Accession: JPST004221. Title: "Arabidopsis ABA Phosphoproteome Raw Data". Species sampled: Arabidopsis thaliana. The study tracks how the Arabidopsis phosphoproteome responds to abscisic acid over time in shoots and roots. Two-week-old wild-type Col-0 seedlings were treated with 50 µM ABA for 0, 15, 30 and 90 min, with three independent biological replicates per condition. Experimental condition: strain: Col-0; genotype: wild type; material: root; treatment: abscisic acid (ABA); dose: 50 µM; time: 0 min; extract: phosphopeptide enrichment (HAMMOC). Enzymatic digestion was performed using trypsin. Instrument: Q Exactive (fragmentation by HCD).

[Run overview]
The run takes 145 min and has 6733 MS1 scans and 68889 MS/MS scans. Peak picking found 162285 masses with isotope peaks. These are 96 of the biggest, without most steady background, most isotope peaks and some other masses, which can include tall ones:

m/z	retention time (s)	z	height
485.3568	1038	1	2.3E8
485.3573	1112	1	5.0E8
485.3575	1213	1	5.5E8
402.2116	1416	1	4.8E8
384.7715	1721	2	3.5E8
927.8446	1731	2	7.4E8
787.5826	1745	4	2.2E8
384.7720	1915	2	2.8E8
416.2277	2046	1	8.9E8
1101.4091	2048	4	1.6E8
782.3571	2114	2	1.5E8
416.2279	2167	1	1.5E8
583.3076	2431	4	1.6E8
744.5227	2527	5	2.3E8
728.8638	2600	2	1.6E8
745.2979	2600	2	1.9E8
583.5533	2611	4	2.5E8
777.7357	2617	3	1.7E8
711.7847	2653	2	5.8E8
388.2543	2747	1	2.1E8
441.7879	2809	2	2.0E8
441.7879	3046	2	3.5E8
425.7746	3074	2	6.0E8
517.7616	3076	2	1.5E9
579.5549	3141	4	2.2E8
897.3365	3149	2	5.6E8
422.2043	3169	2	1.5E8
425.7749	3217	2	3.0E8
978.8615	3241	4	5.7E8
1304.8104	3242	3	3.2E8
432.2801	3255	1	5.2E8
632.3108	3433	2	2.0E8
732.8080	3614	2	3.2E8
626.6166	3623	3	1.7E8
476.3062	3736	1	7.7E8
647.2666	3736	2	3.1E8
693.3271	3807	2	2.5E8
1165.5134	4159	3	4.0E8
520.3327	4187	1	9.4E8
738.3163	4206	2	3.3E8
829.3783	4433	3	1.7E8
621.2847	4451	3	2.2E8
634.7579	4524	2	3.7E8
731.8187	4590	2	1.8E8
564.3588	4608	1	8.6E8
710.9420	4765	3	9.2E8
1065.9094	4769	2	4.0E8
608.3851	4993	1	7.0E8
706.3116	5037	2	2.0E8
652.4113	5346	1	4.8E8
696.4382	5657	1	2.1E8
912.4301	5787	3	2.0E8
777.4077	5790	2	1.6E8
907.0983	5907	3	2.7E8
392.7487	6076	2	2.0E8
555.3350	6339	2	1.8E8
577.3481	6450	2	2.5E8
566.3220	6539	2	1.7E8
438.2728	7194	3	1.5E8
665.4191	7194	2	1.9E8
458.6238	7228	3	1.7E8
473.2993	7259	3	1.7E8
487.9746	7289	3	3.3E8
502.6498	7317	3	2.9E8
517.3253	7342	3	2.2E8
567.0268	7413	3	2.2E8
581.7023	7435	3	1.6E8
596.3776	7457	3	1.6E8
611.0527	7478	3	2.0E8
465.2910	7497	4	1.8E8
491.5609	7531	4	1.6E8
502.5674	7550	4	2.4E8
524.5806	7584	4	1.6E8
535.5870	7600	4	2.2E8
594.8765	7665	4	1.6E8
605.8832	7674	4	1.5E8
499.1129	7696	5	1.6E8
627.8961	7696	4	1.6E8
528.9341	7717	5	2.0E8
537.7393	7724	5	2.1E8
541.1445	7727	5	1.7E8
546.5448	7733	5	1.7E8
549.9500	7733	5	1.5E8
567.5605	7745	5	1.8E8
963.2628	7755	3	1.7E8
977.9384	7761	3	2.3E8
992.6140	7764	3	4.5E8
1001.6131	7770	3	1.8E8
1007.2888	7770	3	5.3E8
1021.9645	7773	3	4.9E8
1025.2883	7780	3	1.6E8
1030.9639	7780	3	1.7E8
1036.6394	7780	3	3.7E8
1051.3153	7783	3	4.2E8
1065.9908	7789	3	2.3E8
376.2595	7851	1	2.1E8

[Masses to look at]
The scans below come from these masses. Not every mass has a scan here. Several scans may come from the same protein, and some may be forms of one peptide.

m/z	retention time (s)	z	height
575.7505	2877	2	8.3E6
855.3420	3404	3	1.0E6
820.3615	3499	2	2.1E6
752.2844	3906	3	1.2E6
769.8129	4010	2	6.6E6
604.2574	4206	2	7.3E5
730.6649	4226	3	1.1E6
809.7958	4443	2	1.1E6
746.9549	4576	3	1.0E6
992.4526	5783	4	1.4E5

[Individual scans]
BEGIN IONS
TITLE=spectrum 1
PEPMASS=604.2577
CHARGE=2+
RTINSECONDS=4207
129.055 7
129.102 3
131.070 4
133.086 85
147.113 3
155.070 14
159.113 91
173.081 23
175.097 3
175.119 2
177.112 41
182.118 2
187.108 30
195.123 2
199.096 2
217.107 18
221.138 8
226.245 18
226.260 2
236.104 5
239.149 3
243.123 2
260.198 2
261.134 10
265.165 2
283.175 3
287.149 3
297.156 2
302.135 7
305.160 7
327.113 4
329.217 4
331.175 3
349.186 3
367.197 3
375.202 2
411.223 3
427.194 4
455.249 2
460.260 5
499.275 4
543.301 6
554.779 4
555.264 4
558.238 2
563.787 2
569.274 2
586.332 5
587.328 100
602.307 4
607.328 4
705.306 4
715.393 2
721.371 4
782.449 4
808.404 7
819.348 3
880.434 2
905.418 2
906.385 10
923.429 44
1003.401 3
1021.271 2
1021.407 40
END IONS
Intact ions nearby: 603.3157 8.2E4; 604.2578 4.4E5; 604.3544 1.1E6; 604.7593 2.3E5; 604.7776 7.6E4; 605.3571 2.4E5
Candidate: SVDSNFMS(+79.97)IK
Est. probability: 99%
From: Probable ADP-ribosylation factor GTPase-activating protein AGD14 (AGD14, Q8RXE7)
Interpreted peaks: y1-H2O at 129.102, y1 at 147.113, a2 at 159.113, b2 at 187.108, y2 at 260.198, b3 at 302.135, y3-H3PO4 at 329.217, y3 at 427.194, y4-H3PO4 at 460.260, parent-H3PO4++ at 555.264, y4 at 558.238, y5-H3PO4 at 607.328, y5 at 705.306, y6-H3PO4 at 721.371, y7-H3PO4 at 808.404, y6 at 819.348, y7 at 906.385, y8-H3PO4 at 923.429, y8-H2O at 1003.401, y8 at 1021.407

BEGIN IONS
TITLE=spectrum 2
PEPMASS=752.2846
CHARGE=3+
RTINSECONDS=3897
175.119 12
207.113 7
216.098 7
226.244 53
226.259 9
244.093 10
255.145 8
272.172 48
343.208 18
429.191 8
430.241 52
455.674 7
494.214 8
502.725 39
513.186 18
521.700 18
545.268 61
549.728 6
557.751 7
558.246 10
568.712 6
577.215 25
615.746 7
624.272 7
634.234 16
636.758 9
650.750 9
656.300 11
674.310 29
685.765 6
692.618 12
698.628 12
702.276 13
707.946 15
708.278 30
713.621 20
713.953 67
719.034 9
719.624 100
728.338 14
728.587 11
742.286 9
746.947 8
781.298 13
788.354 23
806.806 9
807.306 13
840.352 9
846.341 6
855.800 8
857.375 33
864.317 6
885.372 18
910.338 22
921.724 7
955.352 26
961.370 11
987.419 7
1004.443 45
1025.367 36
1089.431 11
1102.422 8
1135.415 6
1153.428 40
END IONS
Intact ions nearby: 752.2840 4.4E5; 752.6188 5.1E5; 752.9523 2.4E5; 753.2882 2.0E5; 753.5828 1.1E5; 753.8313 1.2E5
Candidate: FSDHM(+15.99)FEDQFS(+79.97)NEDSAPR
Est. probability: 99%
From: Probable ADP-ribosylation factor GTPase-activating protein AGD14 (AGD14, Q8RXE7)
Interpreted peaks: y1 at 175.119, a2 at 207.113, internal DQ-CO at 216.098, internal DQ at 244.093, y2-NH3 at 255.145, y2 at 272.172, y3 at 343.208, y8-H3PO4++ at 429.191, y4 at 430.241, b7++ at 455.674, y9-H3PO4++ at 502.725, b8++ at 513.186, y5 at 545.268, b9++ at 577.215, y10++ at 615.746, y11-H3PO4++ at 624.272, b5 at 634.234, b10++ at 650.750, y6-H2O at 656.300, y6 at 674.310, parent-H3PO4+++ at 719.624, b12-H3PO4++ at 742.286, b6 at 781.298, y7 at 788.354, b13-H3PO4++ at 806.806, b13-H3PO4++ isotope at 807.306, b7-CH4SO at 846.341, b13++ at 855.800, y8-H3PO4 at 857.375, b14-H3PO4++ at 864.317, b7 at 910.338, y8 at 955.352, b8-CH4SO at 961.370, y9-H3PO4 at 1004.443, b8 at 1025.367, b9-CH4SO at 1089.431, y9 at 1102.422, b9-H2O at 1135.415, b9 at 1153.428

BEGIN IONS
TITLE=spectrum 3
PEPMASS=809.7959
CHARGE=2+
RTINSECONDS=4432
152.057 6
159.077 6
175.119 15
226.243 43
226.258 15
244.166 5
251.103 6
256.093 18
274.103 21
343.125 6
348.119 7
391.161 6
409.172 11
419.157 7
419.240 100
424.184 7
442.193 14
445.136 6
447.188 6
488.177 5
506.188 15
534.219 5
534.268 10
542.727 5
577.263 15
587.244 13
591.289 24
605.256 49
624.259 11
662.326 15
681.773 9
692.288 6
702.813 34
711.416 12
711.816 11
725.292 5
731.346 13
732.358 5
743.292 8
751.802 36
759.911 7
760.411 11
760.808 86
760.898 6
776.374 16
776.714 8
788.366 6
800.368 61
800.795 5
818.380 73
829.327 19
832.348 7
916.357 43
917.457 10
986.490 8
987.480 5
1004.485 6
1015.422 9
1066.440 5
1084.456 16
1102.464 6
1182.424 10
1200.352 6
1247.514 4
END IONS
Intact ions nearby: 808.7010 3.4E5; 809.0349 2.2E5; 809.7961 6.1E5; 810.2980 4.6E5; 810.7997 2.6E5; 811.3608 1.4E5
Candidate: ASDYS(+79.97)VSS(+79.97)AGDPFR
Est. probability: 99%
From: Probable ADP-ribosylation factor GTPase-activating protein AGD14 (AGD14, Q8RXE7)
Interpreted peaks: b2 at 159.077, y1 at 175.119, b3-H2O at 256.093, b3 at 274.103, b4-H2O at 419.157, y3 at 419.240, b5-H3PO4 at 506.188, y4 at 534.268, y10-H3PO4++ at 542.727, y5 at 591.289, b6-H3PO4 at 605.256, y11-H3PO4++ at 624.259, y6 at 662.326, y12-H3PO4++ at 681.773, b7-H3PO4 at 692.288, y13-H3PO4++ at 725.292, y7-H3PO4 at 731.346, parent-H3PO4++ at 760.808, parent-H2O++ at 800.795, y8-H3PO4 at 818.380, y7 at 829.327, y8 at 916.357, y9 at 1015.422, y10-H3PO4 at 1084.456, y10 at 1182.424, b11 at 1200.352, y11-H3PO4 at 1247.514

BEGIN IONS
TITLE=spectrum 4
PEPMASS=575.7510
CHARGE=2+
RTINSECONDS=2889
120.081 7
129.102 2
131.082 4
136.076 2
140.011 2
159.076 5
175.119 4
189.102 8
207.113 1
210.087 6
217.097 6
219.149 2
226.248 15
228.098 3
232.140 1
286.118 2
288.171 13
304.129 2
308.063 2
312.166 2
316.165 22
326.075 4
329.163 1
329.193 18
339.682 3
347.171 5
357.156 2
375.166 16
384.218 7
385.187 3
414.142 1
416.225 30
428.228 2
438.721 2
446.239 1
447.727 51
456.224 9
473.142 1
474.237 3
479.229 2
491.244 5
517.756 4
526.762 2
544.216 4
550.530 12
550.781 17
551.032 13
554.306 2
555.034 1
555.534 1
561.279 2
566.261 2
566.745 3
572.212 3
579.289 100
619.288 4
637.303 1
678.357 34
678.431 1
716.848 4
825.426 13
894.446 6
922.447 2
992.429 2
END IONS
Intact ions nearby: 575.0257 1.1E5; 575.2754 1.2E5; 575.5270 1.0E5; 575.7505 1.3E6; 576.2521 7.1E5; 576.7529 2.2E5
Candidate: ASS(+79.97)FVYSPGR
Est. probability: 99%
From: Probable ADP-ribosylation factor GTPase-activating protein AGD14 (AGD14, Q8RXE7)
Interpreted peaks: F immonium at 120.081, a2 at 131.082, Y immonium at 136.076, b2 at 159.076, y1 at 175.119, b3-H3PO4 at 228.098, y2 at 232.140, b3-H2O at 308.063, y3-NH3 at 312.166, b3 at 326.075, y3 at 329.193, y6++ at 339.682, b4-H3PO4 at 375.166, internal S(+79.97)FV at 414.142, y4 at 416.225, y8-H3PO4++ at 447.727, b4 at 473.142, b5-H3PO4 at 474.237, y9-H3PO4++ at 491.244, parent-H3PO4++ at 526.762, a5 at 544.216, y5-H2O at 561.279, parent-H2O++ at 566.745, b5 at 572.212, y5 at 579.289, b6-H3PO4 at 637.303, y6 at 678.357, y7 at 825.426, y8-H3PO4 at 894.446, y8 at 992.429

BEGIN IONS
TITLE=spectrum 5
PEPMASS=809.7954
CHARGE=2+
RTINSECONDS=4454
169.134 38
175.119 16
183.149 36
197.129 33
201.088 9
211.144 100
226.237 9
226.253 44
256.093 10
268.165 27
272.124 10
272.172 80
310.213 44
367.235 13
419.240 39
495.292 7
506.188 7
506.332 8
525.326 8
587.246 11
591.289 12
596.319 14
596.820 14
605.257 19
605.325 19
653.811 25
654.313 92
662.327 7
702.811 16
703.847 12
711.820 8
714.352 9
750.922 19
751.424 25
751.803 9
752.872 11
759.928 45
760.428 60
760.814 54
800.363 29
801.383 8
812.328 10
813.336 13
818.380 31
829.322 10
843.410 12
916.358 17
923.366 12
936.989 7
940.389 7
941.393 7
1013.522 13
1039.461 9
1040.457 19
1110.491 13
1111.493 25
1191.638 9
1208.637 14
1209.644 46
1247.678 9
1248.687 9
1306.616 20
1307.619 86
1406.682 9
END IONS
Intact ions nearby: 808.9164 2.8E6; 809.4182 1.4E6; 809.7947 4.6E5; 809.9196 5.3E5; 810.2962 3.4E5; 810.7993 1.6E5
The same precursor as scan 3 and at about the same time. Shared peaks include scan 3's y1, y3, y5, y6, y7 and y8.
Candidate: ASDYS(+79.97)VSS(+79.97)AGDPFR
Est. probability: 60%
Runners-up: AS(+79.97)DYSVSS(+79.97)AGDPFR (15%); ASDYS(+79.97)VS(+79.97)SAGDPFR (15%); AS(+79.97)DYSVS(+79.97)SAGDPFR (5%)
Same sequence; the site is what is uncertain.
From: Probable ADP-ribosylation factor GTPase-activating protein AGD14 (AGD14, Q8RXE7)
Interpreted peaks for the leading candidate: y1 at 175.119, b3-H2O at 256.093, y3 at 419.240, b5-H3PO4 at 506.188, y5 at 591.289, b6-H3PO4 at 605.257, y6 at 662.327, parent-H3PO4++ at 760.814, y8-H3PO4 at 818.380, y7 at 829.322, y8 at 916.358

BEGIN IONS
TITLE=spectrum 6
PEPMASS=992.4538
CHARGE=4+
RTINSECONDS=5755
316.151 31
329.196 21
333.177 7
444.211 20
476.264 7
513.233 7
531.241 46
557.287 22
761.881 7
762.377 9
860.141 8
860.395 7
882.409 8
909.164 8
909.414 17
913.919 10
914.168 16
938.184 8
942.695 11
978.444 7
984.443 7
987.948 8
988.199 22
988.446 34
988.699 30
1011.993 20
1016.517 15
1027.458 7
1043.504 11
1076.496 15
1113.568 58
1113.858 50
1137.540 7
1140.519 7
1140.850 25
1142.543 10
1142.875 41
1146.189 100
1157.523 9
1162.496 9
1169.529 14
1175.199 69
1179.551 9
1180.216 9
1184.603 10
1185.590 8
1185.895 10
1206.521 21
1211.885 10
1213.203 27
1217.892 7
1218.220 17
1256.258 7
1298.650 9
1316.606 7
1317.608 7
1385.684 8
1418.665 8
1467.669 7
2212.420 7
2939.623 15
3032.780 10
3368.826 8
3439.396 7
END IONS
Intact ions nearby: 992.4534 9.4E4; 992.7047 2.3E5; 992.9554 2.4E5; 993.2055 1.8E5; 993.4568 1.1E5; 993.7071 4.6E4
Candidate: SDIQSPNFQQEAEFRS(+79.97)PQFQHSNAPPSENLFPGR
Est. probability: 80%
Runners-up: SDIQS(+79.97)PNFQQEAEFRSPQFQHSNAPPSENLFPGR (5%)
Same sequence; the site is what is uncertain.
From: Probable ADP-ribosylation factor GTPase-activating protein AGD14 (AGD14, Q8RXE7)
Interpreted peaks for the leading candidate: b3 at 316.151, y3 at 329.196, b4 at 444.211, y4 at 476.264, b5-H2O at 513.233, b5 at 531.241, y10++ at 557.287, y14++ at 761.881, y14++ isotope at 762.377, b25+++ at 984.443, parent-H2O++++ at 987.948, parent-NH3++++ at 988.199, parent-NH3++++ isotope at 988.446, parent-NH3++++ 2nd isotope at 988.699, y18++ at 1011.993, y9 at 1016.517, y10 at 1113.568, y29+++ at 1146.189, y30+++ at 1175.199, y11 at 1184.603, y31+++ at 1217.892, y31+++ isotope at 1218.220, y12 at 1298.650, y13 at 1385.684

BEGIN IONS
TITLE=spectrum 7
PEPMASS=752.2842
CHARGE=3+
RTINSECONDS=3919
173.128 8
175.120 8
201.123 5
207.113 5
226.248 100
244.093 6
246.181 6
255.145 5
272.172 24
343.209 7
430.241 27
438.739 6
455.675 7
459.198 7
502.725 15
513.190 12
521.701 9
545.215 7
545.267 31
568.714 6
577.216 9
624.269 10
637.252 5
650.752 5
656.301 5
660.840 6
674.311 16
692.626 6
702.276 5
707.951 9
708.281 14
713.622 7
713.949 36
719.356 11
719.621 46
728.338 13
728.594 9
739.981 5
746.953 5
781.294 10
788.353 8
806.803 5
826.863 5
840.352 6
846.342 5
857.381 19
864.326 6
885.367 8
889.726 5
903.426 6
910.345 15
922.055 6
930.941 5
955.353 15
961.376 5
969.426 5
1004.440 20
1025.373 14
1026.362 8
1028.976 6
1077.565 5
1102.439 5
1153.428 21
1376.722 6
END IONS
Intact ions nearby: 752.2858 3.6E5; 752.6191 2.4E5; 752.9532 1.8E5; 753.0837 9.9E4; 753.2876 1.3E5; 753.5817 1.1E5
Same precursor as scan 2 and at about the same time. Recurring here: scan 2's y1, y2, y3, y4, y5, y6, y7 and y8.
Candidate: FSDHM(+15.99)FEDQFS(+79.97)NEDSAPR
Est. probability: 99%
From: Probable ADP-ribosylation factor GTPase-activating protein AGD14 (AGD14, Q8RXE7)
Interpreted peaks: y1 at 175.120, a2 at 207.113, internal DQ at 244.093, y2-NH3 at 255.145, y2 at 272.172, y3 at 343.209, y4 at 430.241, b7++ at 455.675, y9-H3PO4++ at 502.725, b8++ at 513.190, y5 at 545.267, b9++ at 577.216, y11-H3PO4++ at 624.269, b10++ at 650.752, y6-H2O at 656.301, y6 at 674.311, parent-H3PO4+++ at 719.621, b6 at 781.294, y7 at 788.353, b13-H3PO4++ at 806.803, b7-CH4SO at 846.342, y8-H3PO4 at 857.381, b14-H3PO4++ at 864.326, b7 at 910.345, y8 at 955.353, b8-CH4SO at 961.376, y9-H3PO4 at 1004.440, b8 at 1025.373, b9 at 1153.428

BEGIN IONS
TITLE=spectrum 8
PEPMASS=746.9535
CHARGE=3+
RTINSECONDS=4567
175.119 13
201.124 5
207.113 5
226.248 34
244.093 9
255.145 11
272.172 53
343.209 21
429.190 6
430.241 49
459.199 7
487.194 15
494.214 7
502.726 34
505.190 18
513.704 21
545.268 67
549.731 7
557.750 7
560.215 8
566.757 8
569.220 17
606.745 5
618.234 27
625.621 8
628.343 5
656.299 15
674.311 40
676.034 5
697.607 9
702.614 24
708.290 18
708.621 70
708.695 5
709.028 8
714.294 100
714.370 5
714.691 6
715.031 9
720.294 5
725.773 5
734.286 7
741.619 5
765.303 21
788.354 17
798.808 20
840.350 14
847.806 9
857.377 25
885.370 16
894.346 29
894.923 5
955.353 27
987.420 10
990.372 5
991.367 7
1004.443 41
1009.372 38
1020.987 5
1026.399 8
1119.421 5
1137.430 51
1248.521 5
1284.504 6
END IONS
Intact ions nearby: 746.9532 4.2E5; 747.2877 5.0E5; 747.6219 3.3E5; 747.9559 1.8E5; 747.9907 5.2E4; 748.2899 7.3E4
Against scan 7, the neutral mass is about 15.99 Da lighter. The peaks in common include that scan's y1, y2, y3, y4, y5, y6, y7 and y8. Moved by the same mass, divided by the ion's charge: that scan's b6 to 765.303, b7 to 894.346, b8 to 1009.372, b8++ to 505.190, b9 to 1137.430.
Candidate: FSDHMFEDQFS(+79.97)NEDSAPR
Est. probability: 99%
From: Probable ADP-ribosylation factor GTPase-activating protein AGD14 (AGD14, Q8RXE7)
Interpreted peaks: y1 at 175.119, a2 at 207.113, internal DQ at 244.093, y2-NH3 at 255.145, y2 at 272.172, y3 at 343.209, y8-H3PO4++ at 429.190, y4 at 430.241, a4 at 459.199, b4 at 487.194, y9-H3PO4++ at 502.726, b8++ at 505.190, y5 at 545.268, b9-H2O++ at 560.215, y10-H3PO4++ at 566.757, b9++ at 569.220, b5 at 618.234, y6-H2O at 656.299, y6 at 674.311, parent-H3PO4+++ at 714.294, b12-H3PO4++ at 734.286, b6 at 765.303, y7 at 788.354, b13-H3PO4++ at 798.808, y8-H3PO4 at 857.377, b7 at 894.346, y8 at 955.353, b8-H2O at 991.367, y9-H3PO4 at 1004.443, b8 at 1009.372, b9-H2O at 1119.421, b9 at 1137.430, b10 at 1284.504

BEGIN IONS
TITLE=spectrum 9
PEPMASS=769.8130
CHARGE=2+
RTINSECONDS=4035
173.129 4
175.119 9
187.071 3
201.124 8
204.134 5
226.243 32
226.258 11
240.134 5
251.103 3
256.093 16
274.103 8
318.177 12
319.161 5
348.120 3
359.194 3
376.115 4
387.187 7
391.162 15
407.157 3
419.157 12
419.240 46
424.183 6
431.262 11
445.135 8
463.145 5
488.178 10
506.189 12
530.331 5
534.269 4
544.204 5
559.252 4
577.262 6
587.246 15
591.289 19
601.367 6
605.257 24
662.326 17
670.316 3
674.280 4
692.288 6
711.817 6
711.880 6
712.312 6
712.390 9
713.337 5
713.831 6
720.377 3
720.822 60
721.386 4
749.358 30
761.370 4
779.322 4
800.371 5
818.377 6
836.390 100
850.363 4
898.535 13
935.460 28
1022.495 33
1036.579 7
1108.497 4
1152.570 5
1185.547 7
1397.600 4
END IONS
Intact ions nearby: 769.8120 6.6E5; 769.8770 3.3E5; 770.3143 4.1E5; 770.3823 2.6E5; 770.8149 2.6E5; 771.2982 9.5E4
Relative to scan 3, this peptide measures about 79.97 Da lighter. Shared peaks include that scan's y1, y3, y4, y5 and y6. Moved by the same mass: that scan's y7 to 749.358, y8 to 836.390, y9 to 935.460.
Candidate: AS(+79.97)DYSVSSAGDPFR
Est. probability: 99%
From: Probable ADP-ribosylation factor GTPase-activating protein AGD14 (AGD14, Q8RXE7)
Interpreted peaks: y1 at 175.119, internal YS at 251.103, b3-H3PO4 at 256.093, b4-H3PO4 at 419.157, y3 at 419.240, b5-H3PO4 at 506.189, y4 at 534.269, y5 at 591.289, b6-H3PO4 at 605.257, y6 at 662.326, b7-H3PO4 at 692.288, parent-H3PO4++ at 720.822, y7 at 749.358, b8-H3PO4 at 779.322, y8-H2O at 818.377, y8 at 836.390, b9-H3PO4 at 850.363, y9 at 935.460, y10 at 1022.495, y11 at 1185.547

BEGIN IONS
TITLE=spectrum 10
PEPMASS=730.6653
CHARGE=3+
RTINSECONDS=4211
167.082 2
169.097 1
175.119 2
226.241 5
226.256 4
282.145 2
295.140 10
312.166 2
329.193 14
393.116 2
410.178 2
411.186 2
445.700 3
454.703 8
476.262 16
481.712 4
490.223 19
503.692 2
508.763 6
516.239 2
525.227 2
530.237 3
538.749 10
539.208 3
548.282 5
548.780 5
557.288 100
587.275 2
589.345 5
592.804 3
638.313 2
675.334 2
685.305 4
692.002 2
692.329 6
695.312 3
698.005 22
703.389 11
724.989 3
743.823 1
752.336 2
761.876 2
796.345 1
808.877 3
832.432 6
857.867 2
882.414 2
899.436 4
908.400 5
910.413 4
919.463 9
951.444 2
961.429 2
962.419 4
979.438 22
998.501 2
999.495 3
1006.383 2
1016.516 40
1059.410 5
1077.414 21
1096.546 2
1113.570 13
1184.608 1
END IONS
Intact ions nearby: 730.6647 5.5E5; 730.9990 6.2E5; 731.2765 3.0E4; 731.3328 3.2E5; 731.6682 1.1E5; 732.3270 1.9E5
Candidate: S(+79.97)PQFQHSNAPPSENLFPGR
Est. probability: 99%
From: Probable ADP-ribosylation factor GTPase-activating protein AGD14 (AGD14, Q8RXE7)
Interpreted peaks: b2-H3PO4 at 167.082, internal AP at 169.097, y1 at 175.119, internal PPS at 282.145, b3-H3PO4 at 295.140, y3-NH3 at 312.166, y3 at 329.193, b3 at 393.116, internal HSNA at 410.178, internal PPSE at 411.186, b8-H3PO4++ at 454.703, y4 at 476.262, b9-H3PO4++ at 490.223, b8++ at 503.692, y9++ at 508.763, internal PPSEN at 525.227, b10-H3PO4++ at 538.749, b9++ at 539.208, y10-H2O++ at 548.282, y10-NH3++ at 548.780, y10++ at 557.288, b11-H3PO4++ at 587.275, y5 at 589.345, y11++ at 592.804, internal PPSENL at 638.313, b13-H3PO4++ at 695.312, parent-H3PO4+++ at 698.005, y6 at 703.389, parent-NH3+++ at 724.989, b14-H3PO4++ at 752.336, y14++ at 761.876, b15-H3PO4++ at 808.877, y7 at 832.432, b15++ at 857.867, b16-H3PO4++ at 882.414, y16++ at 899.436, b8-H3PO4 at 908.400, y8 at 919.463, b9-H3PO4 at 979.438, y9-H2O at 998.501, y9-NH3 at 999.495, b8 at 1006.383, y9 at 1016.516, b9-H2O at 1059.410, b9 at 1077.414, y10-NH3 at 1096.546, y10 at 1113.570, y11 at 1184.608

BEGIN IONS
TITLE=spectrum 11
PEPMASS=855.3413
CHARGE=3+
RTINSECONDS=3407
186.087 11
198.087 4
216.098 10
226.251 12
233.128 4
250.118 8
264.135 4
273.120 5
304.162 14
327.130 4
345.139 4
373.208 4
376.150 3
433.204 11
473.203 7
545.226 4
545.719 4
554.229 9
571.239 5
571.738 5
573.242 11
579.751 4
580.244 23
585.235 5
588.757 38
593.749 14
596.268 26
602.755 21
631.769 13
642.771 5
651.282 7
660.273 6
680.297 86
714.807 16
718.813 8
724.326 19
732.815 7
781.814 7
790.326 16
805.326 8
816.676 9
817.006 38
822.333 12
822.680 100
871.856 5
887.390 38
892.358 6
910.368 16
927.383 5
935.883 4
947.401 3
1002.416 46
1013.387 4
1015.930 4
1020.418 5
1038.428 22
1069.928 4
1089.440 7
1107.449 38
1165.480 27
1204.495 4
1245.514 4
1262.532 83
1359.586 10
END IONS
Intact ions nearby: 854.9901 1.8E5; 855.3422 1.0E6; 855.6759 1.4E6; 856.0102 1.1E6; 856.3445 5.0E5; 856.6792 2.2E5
Candidate: ANSYHSYSQS(+79.97)PPYDYQYEER
Est. probability: 99%
From: Probable ADP-ribosylation factor GTPase-activating protein AGD14 (AGD14, Q8RXE7)
Interpreted peaks: b2 at 186.087, internal SQ-H2O at 198.087, internal SQ at 216.098, b3 at 273.120, y2 at 304.162, internal PYD at 376.150, y3 at 433.204, internal PPYD at 473.203, b10-H3PO4++ at 554.229, b5 at 573.242, y4 at 596.268, b11-H3PO4++ at 602.755, y9++ at 631.769, b12-H3PO4++ at 651.282, b6 at 660.273, y10++ at 680.297, y11-H3PO4++ at 714.807, y5 at 724.326, b13-H3PO4++ at 732.815, b14-H3PO4++ at 790.326, b7-H2O at 805.326, parent-H3PO4+++ at 822.680, b15-H3PO4++ at 871.856, y6 at 887.390, b8-H2O at 892.358, b8 at 910.368, b16-H3PO4++ at 935.883, y15-H3PO4++ at 947.401, y7 at 1002.416, y16-H3PO4++ at 1015.930, b9-H2O at 1020.418, b9 at 1038.428, b10-H3PO4 at 1107.449, y8 at 1165.480, b11-H3PO4 at 1204.495, y9-NH3 at 1245.514, y9 at 1262.532, y10 at 1359.586

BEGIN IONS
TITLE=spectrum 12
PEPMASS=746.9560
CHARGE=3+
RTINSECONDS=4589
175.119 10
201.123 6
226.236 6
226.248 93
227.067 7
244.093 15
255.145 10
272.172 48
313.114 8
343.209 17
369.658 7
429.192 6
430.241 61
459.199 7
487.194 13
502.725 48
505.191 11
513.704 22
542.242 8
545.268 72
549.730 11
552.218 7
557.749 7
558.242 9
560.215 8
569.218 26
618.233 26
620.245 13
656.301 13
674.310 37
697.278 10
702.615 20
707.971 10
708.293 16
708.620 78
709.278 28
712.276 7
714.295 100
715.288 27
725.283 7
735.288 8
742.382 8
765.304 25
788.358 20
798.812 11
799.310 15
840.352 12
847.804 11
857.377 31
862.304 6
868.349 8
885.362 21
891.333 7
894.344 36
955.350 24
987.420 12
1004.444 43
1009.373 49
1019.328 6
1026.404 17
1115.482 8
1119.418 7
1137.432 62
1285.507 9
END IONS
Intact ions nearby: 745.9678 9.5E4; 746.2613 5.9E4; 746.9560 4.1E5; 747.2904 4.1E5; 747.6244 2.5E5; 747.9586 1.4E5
The same precursor as scan 8 and at about the same time. Recurring here: that scan's y1, y2, y3, y4, y5, y6, y7 and y8.
Candidate: FSDHMFEDQFS(+79.97)NEDSAPR
Est. probability: 99%
From: Probable ADP-ribosylation factor GTPase-activating protein AGD14 (AGD14, Q8RXE7)
Interpreted peaks: y1 at 175.119, internal DQ at 244.093, y2-NH3 at 255.145, y2 at 272.172, y3 at 343.209, y8-H3PO4++ at 429.192, y4 at 430.241, a4 at 459.199, b4 at 487.194, y9-H3PO4++ at 502.725, b8++ at 505.191, y5 at 545.268, b9-H2O++ at 560.215, b9++ at 569.218, b5 at 618.233, y6-H2O at 656.301, y6 at 674.310, parent-H3PO4+++ at 714.295, b6 at 765.304, y7 at 788.358, b13-H3PO4++ at 798.812, b13-H3PO4++ isotope at 799.310, b13++ at 847.804, y8-H3PO4 at 857.377, b7 at 894.344, y8 at 955.350, y9-H3PO4 at 1004.444, b8 at 1009.373, b9-H2O at 1119.418, b9 at 1137.432

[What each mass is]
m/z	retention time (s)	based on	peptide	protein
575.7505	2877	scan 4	ASS(+79.97)FVYSPGR	AGD14
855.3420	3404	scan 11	ANSYHSYSQS(+79.97)PPYDYQYEER	AGD14
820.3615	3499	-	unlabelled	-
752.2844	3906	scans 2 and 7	FSDHM(+15.99)FEDQFS(+79.97)NEDSAPR	AGD14
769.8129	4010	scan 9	AS(+79.97)DYSVSSAGDPFR	AGD14
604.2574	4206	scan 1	SVDSNFMS(+79.97)IK	AGD14
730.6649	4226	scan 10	S(+79.97)PQFQHSNAPPSENLFPGR	AGD14
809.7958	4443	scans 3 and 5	ASDYS(+79.97)VSS(+79.97)AGDPFR	AGD14
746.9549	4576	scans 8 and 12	FSDHMFEDQFS(+79.97)NEDSAPR	AGD14
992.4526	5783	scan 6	SDIQSPNFQQEAEFRS(+79.97)PQFQHSNAPPSENLFPGR (site uncertain)	AGD14

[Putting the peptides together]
- Scans 1, 2, 3, 4, 5, 6, 7, 8, 9, 10, 11 and 12: 7 peptides of Probable ADP-ribosylation factor GTPase-activating protein AGD14 (AGD14, Q8RXE7). These scans cover residues 148-167, 190-265 and 278-287 of its 649 residues.